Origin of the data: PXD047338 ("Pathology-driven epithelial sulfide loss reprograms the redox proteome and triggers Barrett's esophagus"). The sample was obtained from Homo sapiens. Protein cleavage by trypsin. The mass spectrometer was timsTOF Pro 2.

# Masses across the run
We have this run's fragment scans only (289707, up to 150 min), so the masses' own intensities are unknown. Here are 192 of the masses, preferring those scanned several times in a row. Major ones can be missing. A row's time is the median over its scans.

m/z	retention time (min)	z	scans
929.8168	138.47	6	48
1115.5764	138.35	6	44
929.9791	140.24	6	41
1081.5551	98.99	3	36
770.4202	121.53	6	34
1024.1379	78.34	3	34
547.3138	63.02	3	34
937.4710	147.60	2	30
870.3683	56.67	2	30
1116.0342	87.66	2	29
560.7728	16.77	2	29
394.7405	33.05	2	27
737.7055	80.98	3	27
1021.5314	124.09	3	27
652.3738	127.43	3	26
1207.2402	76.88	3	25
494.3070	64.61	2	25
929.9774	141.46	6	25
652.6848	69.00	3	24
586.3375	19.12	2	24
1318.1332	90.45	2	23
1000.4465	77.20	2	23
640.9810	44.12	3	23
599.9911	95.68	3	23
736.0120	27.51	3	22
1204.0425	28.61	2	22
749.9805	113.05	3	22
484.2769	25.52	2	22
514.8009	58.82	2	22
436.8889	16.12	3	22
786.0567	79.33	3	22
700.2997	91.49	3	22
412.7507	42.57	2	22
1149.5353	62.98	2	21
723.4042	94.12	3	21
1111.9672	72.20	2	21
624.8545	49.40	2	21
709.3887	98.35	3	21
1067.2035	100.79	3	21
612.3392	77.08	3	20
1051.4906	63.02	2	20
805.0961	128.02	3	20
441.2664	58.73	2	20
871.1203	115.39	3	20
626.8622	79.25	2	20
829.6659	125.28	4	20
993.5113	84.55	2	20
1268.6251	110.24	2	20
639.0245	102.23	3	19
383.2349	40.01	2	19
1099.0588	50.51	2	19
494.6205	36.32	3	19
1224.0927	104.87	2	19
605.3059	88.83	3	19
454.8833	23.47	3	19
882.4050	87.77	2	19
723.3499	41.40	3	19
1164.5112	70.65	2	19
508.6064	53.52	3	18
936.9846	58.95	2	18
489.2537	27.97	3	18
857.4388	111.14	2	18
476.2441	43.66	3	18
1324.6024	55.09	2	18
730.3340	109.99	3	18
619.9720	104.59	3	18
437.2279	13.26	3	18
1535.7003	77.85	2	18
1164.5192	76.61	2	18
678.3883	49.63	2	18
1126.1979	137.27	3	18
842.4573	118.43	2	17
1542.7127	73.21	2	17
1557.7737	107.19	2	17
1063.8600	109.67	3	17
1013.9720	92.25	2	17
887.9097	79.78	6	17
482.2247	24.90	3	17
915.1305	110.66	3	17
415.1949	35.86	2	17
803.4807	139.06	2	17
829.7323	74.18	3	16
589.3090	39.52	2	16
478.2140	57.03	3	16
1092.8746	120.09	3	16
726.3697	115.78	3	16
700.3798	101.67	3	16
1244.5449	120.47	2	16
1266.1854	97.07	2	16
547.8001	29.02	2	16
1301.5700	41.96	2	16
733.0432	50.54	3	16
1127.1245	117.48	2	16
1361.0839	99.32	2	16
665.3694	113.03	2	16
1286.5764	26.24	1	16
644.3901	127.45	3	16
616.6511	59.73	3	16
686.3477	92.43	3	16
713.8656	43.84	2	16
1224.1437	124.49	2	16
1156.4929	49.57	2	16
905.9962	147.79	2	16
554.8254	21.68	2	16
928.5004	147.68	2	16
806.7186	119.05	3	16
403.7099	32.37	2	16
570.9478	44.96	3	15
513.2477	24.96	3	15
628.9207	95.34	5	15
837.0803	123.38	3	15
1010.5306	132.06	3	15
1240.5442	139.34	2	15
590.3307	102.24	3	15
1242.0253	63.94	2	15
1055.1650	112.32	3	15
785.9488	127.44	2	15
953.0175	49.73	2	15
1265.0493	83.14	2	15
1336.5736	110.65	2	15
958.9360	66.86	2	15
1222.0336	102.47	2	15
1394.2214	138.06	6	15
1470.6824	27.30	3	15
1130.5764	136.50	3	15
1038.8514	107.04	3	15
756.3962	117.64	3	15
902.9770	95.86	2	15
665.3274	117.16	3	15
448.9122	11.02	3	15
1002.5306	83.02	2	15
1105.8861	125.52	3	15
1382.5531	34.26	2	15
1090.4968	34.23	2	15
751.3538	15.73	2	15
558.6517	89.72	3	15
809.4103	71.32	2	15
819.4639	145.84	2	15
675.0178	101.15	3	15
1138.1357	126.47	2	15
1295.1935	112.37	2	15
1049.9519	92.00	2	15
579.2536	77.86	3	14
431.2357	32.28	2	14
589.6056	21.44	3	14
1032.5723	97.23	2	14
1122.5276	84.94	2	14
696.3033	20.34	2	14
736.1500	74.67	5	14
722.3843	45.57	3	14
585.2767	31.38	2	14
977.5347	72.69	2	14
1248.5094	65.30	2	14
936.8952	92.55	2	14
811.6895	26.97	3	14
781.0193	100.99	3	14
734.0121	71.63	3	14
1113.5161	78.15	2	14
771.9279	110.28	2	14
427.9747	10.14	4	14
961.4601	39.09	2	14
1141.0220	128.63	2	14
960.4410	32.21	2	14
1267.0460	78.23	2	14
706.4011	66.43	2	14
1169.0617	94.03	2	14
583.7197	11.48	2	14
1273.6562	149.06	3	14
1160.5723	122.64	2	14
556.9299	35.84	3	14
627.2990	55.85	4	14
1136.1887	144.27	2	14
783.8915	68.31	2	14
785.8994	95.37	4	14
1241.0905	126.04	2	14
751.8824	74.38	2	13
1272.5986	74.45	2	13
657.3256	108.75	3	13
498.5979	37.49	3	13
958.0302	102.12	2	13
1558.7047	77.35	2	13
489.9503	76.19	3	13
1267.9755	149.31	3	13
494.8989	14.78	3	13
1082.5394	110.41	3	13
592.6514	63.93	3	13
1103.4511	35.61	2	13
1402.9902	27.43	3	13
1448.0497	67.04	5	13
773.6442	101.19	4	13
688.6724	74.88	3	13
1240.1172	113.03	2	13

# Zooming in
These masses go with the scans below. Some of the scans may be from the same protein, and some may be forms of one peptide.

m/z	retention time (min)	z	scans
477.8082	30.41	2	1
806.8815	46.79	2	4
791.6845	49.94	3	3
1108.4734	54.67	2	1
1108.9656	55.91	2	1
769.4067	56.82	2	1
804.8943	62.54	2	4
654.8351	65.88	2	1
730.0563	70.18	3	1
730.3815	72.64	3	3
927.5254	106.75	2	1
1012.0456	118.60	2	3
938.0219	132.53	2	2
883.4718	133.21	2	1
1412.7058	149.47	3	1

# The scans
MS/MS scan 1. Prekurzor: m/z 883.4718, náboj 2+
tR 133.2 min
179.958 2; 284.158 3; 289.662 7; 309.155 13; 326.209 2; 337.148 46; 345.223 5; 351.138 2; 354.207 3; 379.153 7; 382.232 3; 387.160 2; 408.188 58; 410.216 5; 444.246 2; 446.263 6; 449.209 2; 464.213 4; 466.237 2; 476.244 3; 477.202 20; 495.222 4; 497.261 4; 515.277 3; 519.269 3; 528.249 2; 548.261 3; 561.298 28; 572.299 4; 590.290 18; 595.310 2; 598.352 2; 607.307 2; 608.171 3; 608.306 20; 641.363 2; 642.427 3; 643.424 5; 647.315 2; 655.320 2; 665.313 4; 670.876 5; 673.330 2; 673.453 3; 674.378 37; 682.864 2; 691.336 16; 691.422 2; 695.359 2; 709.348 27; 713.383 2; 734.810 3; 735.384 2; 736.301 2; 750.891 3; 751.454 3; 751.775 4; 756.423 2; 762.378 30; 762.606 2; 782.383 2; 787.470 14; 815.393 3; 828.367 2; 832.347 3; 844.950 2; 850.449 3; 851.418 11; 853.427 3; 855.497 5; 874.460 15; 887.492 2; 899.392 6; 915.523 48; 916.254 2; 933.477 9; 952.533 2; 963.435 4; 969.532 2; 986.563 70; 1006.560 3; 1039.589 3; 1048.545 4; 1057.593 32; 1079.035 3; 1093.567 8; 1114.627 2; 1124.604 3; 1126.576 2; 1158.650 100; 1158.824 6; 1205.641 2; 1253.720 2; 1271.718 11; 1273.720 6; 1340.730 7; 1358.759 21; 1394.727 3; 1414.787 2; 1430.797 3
Peptide call: [Gln->pyro-Glu]-QPGAASLTAAQLLDTLGR
Conf.: very strong, 99%
What each peak is: y11 = 1158.650 | y9 = 986.563 | b5 = 408.188 | y8 = 915.523 | b4 = 337.148 | y6 = 674.378 | y10 = 1057.593 | b9-18 = 762.378 | y5 = 561.298 | b8 = 709.348 | y13 = 1358.759 | b6-18 = 477.202 | b7 = 608.306 | b7-18 = 590.290 | b8-18 = 691.336 | prec-18(2+) = 874.460 | y7 = 787.470 | a4 = 309.155 | b10 = 851.418 | y12 = 1271.718 | y13-18 = 1340.730 | y13-18(2+) = 670.876 | y3 = 345.223 | b6 = 495.222 | y10-18 = 1039.589 | y9-17 = 969.532 | b13 = 1205.641 | y12-18 = 1253.720

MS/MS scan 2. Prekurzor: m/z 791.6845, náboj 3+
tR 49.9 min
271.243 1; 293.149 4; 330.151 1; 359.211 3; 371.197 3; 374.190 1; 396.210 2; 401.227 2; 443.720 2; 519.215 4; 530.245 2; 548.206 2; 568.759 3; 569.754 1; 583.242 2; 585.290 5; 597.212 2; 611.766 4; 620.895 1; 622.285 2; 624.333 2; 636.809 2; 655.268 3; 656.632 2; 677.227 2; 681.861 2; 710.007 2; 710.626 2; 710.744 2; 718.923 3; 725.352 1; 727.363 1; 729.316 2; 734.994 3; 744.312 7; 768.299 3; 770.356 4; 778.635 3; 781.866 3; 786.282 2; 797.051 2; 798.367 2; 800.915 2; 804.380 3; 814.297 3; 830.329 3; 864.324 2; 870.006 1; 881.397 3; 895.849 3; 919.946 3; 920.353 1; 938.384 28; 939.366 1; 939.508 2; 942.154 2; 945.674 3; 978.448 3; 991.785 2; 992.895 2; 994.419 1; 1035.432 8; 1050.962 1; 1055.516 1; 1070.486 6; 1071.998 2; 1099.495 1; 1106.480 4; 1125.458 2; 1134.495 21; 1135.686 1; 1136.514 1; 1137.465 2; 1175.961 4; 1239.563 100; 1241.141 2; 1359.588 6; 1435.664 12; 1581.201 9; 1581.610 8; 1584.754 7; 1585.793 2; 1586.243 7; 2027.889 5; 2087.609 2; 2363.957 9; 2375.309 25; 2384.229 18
Peptide call: RM[Oxidation]EDEGGFPVPQEN[Deamidated]GQPESPR
Conf.: very weak, 35%
What each peak is: y11 = 1239.563 | b8 = 938.384 | b10 = 1134.495 | y13 = 1435.664 | b9 = 1035.432 | b10-64 = 1070.486 | b12 = 1359.588 | y5 = 585.290 | a10 = 1106.480 | y11-17(2+) = 611.766 | y5(2+) = 293.149 | b4 = 548.206 | y10-17 = 1125.458 | b8-18 = 920.353

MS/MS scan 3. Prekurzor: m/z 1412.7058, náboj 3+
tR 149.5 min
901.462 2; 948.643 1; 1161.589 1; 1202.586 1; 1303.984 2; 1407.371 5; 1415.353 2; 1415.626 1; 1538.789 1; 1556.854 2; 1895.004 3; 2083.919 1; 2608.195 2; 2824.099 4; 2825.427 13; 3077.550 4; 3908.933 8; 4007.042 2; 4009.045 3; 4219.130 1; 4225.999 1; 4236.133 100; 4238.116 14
Peptide call: EVIFSVEDGSVKMFLRGRPVPMM[Oxidation]IPDELAPTYSLDTR + an aluminium ion in place of three protons (+23.958 Da) (site open)
Conf.: very weak, 10%
Lower-ranked matches: EVIFSVEDGSVKMFLRGRPVPM[Oxidation]MIPDELAPTYSLDTR with an aluminium ion in place of three protons (+23.958 Da) (unlocalised), very weak, 10%; EVIFSVEDGSVKM[Oxidation]FLRGRPVPMMIPDELAPTYSLDTR with an aluminium ion in place of three protons (+23.958 Da); the site is not settled, very weak, 10%
The site of the modification is ambiguous.
What each peak is (best match): b17 = 1895.004 | b27(2+) = 1538.789

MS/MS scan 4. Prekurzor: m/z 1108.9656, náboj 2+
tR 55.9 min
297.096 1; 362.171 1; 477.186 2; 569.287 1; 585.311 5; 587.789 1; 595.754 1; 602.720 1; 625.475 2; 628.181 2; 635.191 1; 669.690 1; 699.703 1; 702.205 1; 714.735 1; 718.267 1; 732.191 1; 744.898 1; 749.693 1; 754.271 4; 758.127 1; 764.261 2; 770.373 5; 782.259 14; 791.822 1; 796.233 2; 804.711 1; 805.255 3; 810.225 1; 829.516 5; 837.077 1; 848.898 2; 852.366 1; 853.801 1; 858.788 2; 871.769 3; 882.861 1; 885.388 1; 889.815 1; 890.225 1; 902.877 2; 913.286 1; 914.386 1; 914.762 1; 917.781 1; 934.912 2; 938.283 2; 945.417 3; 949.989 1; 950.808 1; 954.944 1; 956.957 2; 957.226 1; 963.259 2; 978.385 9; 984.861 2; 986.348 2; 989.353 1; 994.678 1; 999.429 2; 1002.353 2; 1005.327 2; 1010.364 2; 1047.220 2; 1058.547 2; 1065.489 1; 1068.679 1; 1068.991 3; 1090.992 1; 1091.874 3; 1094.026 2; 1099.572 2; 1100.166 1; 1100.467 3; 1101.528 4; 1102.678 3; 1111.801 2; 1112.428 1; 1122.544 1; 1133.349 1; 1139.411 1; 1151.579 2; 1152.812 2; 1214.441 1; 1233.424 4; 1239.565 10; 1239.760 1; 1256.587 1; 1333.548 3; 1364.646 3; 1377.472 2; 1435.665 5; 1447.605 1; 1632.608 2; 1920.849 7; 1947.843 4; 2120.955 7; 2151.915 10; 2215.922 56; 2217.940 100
Peptide call: none found

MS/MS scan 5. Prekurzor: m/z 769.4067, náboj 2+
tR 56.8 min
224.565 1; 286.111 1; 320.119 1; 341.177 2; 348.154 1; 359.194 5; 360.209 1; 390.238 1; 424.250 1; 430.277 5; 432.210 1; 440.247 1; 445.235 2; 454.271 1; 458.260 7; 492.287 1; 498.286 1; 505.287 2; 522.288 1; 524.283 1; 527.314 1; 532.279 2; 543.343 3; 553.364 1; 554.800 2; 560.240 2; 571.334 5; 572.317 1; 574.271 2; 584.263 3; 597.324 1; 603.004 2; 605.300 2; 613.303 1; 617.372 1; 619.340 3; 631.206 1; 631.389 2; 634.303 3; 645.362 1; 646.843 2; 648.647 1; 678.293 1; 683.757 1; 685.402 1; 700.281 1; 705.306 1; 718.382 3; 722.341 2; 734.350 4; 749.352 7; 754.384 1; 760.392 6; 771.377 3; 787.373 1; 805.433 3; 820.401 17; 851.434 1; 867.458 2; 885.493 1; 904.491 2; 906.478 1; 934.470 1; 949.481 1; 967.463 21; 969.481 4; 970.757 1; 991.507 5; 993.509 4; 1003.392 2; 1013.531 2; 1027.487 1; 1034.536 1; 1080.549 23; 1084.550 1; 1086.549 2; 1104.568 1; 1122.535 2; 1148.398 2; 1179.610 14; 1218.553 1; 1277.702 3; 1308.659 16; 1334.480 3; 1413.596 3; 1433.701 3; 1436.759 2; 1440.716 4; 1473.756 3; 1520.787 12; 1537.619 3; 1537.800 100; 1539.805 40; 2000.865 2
Peptide call: TKEVIFSVEDGSVK
Conf.: very strong, 99%
What each peak is: prec = 1537.800 | y10 = 1080.549 | y9 = 967.463 | y8 = 820.401 | y12 = 1308.659 | y11 = 1179.610 | b4 = 458.260 | prec-18(2+) = 760.392 | b5 = 571.334 | b3 = 359.194 | b7 = 805.433 | a5 = 543.343 | y6 = 634.303 | y13 = 1436.759 | b3-18 = 341.177 | y10-17(2+) = 532.279 | b8 = 904.491 | b4-18 = 440.247 | y4 = 390.238 | y9-18 = 949.481

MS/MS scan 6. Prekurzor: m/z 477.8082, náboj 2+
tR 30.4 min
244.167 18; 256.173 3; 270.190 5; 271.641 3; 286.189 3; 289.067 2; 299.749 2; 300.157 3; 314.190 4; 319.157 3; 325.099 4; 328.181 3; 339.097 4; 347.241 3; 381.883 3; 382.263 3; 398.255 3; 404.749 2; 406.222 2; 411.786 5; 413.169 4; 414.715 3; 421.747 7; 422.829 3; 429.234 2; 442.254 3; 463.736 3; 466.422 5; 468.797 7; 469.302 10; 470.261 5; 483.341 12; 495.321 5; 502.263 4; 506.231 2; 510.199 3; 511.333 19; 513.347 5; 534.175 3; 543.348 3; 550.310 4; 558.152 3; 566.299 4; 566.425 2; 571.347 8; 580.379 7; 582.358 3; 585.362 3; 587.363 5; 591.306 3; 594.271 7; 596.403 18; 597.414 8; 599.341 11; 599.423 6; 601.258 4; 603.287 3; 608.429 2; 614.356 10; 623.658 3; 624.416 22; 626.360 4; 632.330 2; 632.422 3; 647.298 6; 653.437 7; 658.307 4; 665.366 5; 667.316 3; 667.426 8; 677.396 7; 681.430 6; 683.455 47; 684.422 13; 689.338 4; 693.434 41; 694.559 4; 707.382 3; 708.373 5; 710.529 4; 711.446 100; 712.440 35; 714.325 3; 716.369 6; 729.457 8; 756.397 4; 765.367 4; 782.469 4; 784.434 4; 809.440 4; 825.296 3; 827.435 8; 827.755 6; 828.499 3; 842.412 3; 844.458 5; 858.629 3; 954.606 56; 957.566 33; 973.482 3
Peptide call: LRQLLSPK
Conf.: strong, 90%
What each peak is: b6 = 711.446 | prec = 954.606 | a6 = 683.455 | b6-18 = 693.434 | b5 = 624.416 | b4 = 511.333 | y2 = 244.167 | a4 = 483.341 | prec-17(2+) = 469.302 | y6-18 = 667.426 | prec-18(2+) = 468.797 | b2 = 270.190 | b4(2+) = 256.173 | b3 = 398.255 | b7(2+) = 404.749

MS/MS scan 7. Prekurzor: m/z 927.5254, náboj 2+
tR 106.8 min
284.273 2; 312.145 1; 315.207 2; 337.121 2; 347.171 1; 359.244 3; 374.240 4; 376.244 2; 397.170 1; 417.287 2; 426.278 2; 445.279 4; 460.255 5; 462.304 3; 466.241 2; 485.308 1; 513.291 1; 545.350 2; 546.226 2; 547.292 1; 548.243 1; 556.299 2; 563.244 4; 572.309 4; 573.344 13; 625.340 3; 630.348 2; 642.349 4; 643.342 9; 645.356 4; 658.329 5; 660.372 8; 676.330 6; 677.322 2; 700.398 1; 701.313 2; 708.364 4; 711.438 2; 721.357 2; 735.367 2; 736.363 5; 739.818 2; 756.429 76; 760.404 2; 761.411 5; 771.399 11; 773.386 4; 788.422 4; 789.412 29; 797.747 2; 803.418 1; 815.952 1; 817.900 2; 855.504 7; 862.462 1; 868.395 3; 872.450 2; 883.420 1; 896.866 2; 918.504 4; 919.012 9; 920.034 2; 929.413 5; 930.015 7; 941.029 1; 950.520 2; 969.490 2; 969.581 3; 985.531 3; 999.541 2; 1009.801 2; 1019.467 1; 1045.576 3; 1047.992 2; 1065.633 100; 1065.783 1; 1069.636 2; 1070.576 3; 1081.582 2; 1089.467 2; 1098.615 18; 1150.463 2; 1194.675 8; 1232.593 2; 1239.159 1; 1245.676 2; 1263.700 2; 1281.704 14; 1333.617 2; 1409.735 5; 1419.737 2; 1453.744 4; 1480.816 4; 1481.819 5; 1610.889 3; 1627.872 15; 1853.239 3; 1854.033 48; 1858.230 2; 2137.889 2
Peptide call: ILFAQSEPLVPSAAALAR
Conf.: very strong, 99%
What each peak is: y11 = 1065.633 | y8 = 756.429 | prec = 1854.033 | b7 = 789.412 | b10 = 1098.615 | y16 = 1627.872 | y13 = 1281.704 | b5 = 573.344 | b7-18 = 771.399 | prec-17(2+) = 919.012 | b6-17 = 643.342 | b6 = 660.372 | y12 = 1194.675 | y9 = 855.504 | int LFAQ = 460.255 | y15+i = 1481.819 | a7 = 761.411 | b4 = 445.279 | b3 = 374.240 | y15 = 1480.816 | b6-18 = 642.349 | y3 = 359.244 | b9 = 999.541 | b10-17 = 1081.582 | a4 = 417.287 | y13-18 = 1263.700 | y17-17(2+) = 862.462 | int FAQ = 347.171

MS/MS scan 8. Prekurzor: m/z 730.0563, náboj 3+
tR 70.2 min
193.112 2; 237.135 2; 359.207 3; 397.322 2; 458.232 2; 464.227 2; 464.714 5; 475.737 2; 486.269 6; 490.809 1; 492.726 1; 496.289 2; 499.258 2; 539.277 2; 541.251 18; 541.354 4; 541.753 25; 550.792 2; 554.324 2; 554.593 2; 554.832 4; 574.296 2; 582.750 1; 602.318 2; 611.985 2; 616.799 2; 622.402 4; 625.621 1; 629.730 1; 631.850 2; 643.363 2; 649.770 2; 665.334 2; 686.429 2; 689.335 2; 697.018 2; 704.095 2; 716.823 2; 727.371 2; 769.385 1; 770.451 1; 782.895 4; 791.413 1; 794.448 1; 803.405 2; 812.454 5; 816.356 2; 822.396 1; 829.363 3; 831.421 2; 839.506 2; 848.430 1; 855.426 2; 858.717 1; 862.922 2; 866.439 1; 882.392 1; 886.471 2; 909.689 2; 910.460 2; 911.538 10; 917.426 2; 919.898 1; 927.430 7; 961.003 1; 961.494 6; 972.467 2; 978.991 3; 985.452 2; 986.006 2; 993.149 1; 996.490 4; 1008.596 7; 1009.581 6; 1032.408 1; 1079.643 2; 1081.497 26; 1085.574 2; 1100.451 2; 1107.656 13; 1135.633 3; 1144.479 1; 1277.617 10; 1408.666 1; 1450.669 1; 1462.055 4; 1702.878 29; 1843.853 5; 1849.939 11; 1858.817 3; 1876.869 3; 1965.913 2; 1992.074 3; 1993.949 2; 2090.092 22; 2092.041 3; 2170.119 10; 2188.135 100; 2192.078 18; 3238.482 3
Peptide call: VPAAFPTKVPVPGPGSGGNGPER
Conf.: very strong, 99%
What each peak is: prec = 2188.135 | y18 = 1702.878 | y12 = 1081.497 | y12(2+) = 541.251 | b11 = 1107.656 | y19 = 1849.939 | y14 = 1277.617 | b9 = 911.538 | y10 = 927.430 | b10 = 1008.596 | b5 = 486.269 | b8 = 812.454 | b11(2+) = 554.324 | y17(2+) = 803.405 | y4 = 458.232 | b10-17(2+) = 496.289 | y11(2+) = 492.726 | b8-18 = 794.448 | y20(2+) = 961.003

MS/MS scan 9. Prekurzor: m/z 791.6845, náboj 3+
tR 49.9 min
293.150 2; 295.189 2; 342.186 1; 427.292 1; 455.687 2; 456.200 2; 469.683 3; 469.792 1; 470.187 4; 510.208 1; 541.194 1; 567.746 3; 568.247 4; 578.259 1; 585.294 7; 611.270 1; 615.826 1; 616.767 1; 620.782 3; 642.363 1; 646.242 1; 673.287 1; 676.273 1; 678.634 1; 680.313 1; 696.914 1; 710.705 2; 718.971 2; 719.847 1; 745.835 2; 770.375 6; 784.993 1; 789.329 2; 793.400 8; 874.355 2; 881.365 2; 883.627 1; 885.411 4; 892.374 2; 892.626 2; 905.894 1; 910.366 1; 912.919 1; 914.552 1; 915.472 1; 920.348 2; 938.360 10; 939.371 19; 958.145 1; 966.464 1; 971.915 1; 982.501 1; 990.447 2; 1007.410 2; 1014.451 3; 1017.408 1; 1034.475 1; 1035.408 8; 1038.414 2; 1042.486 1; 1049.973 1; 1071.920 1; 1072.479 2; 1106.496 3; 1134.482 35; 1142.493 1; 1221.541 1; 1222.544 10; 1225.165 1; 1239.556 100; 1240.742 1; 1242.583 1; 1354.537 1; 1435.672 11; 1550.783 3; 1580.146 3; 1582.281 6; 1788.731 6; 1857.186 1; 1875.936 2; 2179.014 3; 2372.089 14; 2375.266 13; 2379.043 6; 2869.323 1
Peptide call: RM[Oxidation]EDEGGFPVPQEN[Deamidated]GQPESPR
Conf.: strong, 90%
What each peak is: y11 = 1239.556 | b10 = 1134.482 | y13 = 1435.672 | b8 = 938.360 | y11-17 = 1222.544 | b9 = 1035.408 | y5 = 585.294 | y7 = 770.375 | b16 = 1788.731 | int PQEN[Deamidated] = 470.187 | y8 = 885.411 | y9 = 1014.451 | b10(2+) = 567.746 | b8(2+) = 469.683 | y5(2+) = 293.150 | b8-18 = 920.348 | y11-18 = 1221.541 | b12(2+) = 680.313 | b9-18 = 1017.408 | a8 = 910.366 | y11-18(2+) = 611.270 | y10 = 1142.493

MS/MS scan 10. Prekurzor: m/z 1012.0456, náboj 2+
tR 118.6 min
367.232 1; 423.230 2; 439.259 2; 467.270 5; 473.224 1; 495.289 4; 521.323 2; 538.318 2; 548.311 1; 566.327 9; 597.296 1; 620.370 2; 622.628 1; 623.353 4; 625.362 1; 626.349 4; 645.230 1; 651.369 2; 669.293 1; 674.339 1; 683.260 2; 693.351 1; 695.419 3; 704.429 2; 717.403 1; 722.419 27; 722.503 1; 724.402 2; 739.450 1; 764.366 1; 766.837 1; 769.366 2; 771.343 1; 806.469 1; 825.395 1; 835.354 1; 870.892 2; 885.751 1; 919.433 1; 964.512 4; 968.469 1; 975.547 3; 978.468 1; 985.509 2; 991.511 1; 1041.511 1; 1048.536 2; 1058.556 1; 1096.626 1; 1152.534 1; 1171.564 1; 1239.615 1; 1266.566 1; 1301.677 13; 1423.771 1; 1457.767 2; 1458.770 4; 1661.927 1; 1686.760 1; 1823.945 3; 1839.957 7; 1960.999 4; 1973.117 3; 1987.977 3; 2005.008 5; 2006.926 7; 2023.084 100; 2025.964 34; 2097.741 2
Peptide call: AGAGPLVGVPGVGAPTPFSFPK
Conf.: moderate, 75%
What each peak is: prec = 2023.084 | b9 = 722.419 | y13 = 1301.677 | b7 = 566.327 | b6 = 467.270 | b8 = 623.353 | b12 = 975.547 | y10 = 1048.536 | y15 = 1457.767 | y9 = 991.511 | b7-18 = 548.311 | int GPLV = 367.232

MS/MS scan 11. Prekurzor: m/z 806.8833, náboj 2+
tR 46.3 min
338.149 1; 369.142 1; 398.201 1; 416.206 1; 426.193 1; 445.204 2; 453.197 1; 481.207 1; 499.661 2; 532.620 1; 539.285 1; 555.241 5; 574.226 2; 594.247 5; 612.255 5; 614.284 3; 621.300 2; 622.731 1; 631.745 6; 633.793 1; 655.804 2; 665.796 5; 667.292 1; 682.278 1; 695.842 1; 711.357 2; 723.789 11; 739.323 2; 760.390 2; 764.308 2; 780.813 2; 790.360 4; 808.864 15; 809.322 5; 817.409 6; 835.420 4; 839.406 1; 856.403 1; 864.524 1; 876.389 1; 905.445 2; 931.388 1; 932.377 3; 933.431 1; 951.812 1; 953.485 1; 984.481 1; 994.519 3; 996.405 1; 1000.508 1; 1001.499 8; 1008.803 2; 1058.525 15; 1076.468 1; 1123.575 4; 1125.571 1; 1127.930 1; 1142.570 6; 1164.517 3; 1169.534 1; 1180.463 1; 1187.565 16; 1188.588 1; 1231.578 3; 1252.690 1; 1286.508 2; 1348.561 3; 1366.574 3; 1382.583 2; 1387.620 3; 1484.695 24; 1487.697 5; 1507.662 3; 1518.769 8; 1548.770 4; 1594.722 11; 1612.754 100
Peptide call: AGPAEEGPSGPM[Oxidation]EVLR
Conf.: strong, 90%
What each peak is: prec = 1612.754 | y14 = 1484.695 | y11 = 1187.565 | y10 = 1058.525 | y9 = 1001.499 | y7 = 817.409 | b7 = 612.255 | b7-18 = 594.247 | b6 = 555.241 | y13 = 1387.620 | y10-64 = 994.519 | y6 = 760.390 | y9-17 = 984.481 | b5 = 426.193 | a5 = 398.201 | y11-18 = 1169.534

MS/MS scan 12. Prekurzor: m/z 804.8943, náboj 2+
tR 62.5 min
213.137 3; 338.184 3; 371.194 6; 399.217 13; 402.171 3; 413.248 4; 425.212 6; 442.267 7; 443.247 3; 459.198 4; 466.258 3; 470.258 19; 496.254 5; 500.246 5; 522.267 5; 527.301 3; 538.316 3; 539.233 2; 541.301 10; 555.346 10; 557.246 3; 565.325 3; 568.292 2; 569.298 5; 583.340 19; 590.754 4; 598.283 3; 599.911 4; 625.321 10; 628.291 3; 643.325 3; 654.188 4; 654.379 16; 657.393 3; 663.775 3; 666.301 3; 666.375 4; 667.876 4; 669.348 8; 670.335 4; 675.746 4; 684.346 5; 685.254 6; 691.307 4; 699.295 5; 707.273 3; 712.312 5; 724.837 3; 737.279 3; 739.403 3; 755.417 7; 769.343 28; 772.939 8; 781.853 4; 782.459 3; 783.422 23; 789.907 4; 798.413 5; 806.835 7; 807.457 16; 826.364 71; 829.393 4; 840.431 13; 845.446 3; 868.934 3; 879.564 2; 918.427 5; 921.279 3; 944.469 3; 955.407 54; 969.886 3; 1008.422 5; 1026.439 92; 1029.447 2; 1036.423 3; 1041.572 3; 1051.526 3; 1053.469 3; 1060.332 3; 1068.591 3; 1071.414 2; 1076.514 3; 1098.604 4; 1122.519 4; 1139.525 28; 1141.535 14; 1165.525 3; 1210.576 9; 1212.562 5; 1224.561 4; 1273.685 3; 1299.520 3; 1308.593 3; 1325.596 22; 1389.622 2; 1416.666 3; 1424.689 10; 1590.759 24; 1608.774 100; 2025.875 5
Peptide call: LAVDALAEGGSEAYSR
Conf.: very strong, 99%
What each peak is: prec = 1608.774 | y10 = 1026.439 | y8 = 826.364 | y9 = 955.407 | y11 = 1139.525 | y7 = 769.343 | b8 = 783.422 | y13 = 1325.596 | b5 = 470.258 | b6 = 583.340 | b7 = 654.379 | b4 = 399.217 | b9 = 840.431 | a6 = 555.346 | y12 = 1210.576 | a5 = 442.267 | y3 = 425.212 | y6 = 712.312 | y10-18 = 1008.422 | y4 = 496.254 | y11-17 = 1122.519 | b15-18 = 1416.666 | b6-18 = 565.325

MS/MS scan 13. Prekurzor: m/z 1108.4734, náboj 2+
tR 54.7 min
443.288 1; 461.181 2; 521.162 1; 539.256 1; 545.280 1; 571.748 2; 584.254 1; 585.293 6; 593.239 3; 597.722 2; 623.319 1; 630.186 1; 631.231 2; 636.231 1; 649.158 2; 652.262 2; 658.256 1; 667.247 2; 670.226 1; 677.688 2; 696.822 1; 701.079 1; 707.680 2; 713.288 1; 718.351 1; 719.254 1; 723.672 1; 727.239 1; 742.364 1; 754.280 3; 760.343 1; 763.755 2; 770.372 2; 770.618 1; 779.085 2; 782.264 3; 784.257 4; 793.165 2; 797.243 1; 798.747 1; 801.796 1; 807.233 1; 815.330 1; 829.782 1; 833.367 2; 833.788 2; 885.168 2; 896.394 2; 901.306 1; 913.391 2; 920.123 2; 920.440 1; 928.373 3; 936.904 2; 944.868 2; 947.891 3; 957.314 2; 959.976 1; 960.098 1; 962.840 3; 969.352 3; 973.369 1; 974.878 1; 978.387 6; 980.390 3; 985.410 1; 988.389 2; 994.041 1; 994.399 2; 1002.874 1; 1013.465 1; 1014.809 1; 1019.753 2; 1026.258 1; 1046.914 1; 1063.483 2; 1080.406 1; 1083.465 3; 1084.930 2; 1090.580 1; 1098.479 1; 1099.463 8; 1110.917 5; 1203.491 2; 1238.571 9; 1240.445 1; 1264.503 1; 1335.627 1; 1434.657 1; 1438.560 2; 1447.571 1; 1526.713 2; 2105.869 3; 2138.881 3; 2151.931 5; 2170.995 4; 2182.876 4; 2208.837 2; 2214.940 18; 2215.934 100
Peptide call: M[Oxidation]EDEGGFPVPQENGQPESPR
Conf.: strong, 90%
What each peak is: y11 = 1238.571 | prec-18(2+) = 1099.463 | b9 = 978.387 | y5 = 585.293 | b7 = 782.264 | b11 = 1203.491 | y7 = 770.372 | y9 = 1013.465 | b4 = 521.162

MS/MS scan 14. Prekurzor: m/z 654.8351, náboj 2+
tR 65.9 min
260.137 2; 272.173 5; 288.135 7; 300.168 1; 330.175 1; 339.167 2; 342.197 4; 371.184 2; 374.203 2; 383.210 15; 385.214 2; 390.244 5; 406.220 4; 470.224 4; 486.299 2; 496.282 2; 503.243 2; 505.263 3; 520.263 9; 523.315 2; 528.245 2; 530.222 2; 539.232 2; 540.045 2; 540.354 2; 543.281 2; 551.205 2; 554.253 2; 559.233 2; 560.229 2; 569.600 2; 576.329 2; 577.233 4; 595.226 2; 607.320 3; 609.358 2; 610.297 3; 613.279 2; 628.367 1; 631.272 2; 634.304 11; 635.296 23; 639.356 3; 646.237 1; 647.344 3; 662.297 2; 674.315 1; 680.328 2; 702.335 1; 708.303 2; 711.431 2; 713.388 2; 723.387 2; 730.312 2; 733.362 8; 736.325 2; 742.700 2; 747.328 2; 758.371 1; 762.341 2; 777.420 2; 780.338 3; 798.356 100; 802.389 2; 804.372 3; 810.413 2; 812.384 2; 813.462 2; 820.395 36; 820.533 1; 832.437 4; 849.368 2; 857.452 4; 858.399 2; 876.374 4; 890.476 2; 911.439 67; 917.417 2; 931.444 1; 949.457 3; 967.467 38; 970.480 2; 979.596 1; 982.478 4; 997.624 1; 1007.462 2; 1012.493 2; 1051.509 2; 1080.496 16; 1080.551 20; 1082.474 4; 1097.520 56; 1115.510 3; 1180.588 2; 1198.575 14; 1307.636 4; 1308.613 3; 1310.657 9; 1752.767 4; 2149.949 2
Relative to scan 5, the neutral mass is about 229.14 Da lighter. Recurring here: that scan's y6, y8, y9 and y10. Shifted by that mass: scan 5's b5 to 342.197 (b3 here).
Peptide call: EVIFSVEDGSVK
Conf.: very strong, 99%
What each peak is: y9 = 967.467 | y8 = 820.395 | y10 = 1080.551 | y6 = 634.304 | y7 = 733.362 | b3 = 342.197 | y9-18 = 949.457 | y5 = 505.263 | y8-18 = 802.389

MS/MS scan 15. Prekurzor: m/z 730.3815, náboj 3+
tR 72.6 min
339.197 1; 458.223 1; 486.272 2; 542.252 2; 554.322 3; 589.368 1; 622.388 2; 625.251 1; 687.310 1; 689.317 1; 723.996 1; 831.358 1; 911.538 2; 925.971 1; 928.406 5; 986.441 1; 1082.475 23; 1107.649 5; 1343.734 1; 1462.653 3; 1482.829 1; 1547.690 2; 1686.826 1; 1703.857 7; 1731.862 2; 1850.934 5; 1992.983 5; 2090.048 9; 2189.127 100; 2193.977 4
Against scan 8, this peptide measures about 0.98 Da heavier. The peaks in common include that scan's b5, b9, b11 and b11(2+). Shifted by that mass: scan 8's y10 to 928.406, y12 to 1082.475, y18 to 1703.857, y19 to 1850.934.
Peptide call: VPAAFPTKVPVPGPGSGGN[Deamidated]GPER
Conf.: moderate, 80%
What each peak is: prec = 2189.127 | y12 = 1082.475 | y22 = 2090.048 | y18 = 1703.857 | y19 = 1850.934 | y10 = 928.406 | b11 = 1107.649 | y21 = 1992.983 | b11(2+) = 554.322 | b19 = 1731.862 | b5 = 486.272 | int PTKVPV = 622.388 | b9 = 911.538 | y7 = 687.310 | y18-17 = 1686.826 | y9 = 831.358 | y19(2+) = 925.971 | b4 = 339.197

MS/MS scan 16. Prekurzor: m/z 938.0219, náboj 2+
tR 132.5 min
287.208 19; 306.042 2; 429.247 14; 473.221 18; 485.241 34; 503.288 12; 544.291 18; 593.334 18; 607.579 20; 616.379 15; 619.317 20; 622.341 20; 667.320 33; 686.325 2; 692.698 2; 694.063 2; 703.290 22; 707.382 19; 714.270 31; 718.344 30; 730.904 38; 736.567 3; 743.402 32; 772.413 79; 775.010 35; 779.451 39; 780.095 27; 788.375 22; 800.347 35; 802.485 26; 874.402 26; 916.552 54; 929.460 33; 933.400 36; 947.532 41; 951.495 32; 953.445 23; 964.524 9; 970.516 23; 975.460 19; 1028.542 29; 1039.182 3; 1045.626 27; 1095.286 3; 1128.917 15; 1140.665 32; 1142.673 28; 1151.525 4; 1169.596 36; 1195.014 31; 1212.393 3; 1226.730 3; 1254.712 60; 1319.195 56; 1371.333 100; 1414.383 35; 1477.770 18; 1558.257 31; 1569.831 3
Peptide call: GIFVFGNPQLSVIALGSR
Conf.: strong, 90%
What each peak is: y12 = 1254.712 | y15(2+) = 779.451 | y11 = 1140.665 | b7-17 = 718.344 | y8 = 802.485 | y6 = 616.379 | y5 = 503.288

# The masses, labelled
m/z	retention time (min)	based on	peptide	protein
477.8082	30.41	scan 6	LRQLLSPK	FAM83H
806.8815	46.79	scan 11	AGPAEEGPSGPM[Oxidation]EVLR	FAM83H
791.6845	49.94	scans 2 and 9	RM[Oxidation]EDEGGFPVPQEN[Deamidated]GQPESPR	FAM83H
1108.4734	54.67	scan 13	M[Oxidation]EDEGGFPVPQENGQPESPR	FAM83H
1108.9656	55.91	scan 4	unassigned	-
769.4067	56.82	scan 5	TKEVIFSVEDGSVK	EML2
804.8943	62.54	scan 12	LAVDALAEGGSEAYSR	FAM83H
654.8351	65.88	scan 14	EVIFSVEDGSVK	EML2
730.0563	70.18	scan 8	VPAAFPTKVPVPGPGSGGNGPER	FAM83H
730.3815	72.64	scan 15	VPAAFPTKVPVPGPGSGGN[Deamidated]GPER (uncertain)	FAM83H, if the peptide is right
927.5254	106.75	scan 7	ILFAQSEPLVPSAAALAR	FAM83H
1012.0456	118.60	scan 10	AGAGPLVGVPGVGAPTPFSFPK (uncertain)	FAM83H, if the peptide is right
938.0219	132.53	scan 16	GIFVFGNPQLSVIALGSR	SGPL1
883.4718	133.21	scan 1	[Gln->pyro-Glu]-QPGAASLTAAQLLDTLGR	FAM83H
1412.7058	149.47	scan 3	EVIFSVEDGSVKMFLRGRPVPMM[Oxidation]IPDELAPTYSLDTR, carrying an aluminium ion in place of three protons (+23.958 Da) at an undetermined site (only a guess)	EML2, if the peptide is right

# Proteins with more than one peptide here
- Scans 1, 6, 7, 8, 9, 11, 12 and 13: 8 peptides of Protein FAM83H (FAM83H, Q6ZRV2). These scans cover residues 30-45, 276-293, 632-654, 808-825, 948-963, 969-976 and 980-1000 of its 1179 residues. Scans 2, 10 and 15 may belong here too.
- Scans 5 and 14: 2 peptides of Echinoderm microtubule-associated protein-like 2 (EML2, O95834). These scans cover residues 9-22 of its 649 residues. Scan 3 may belong here too.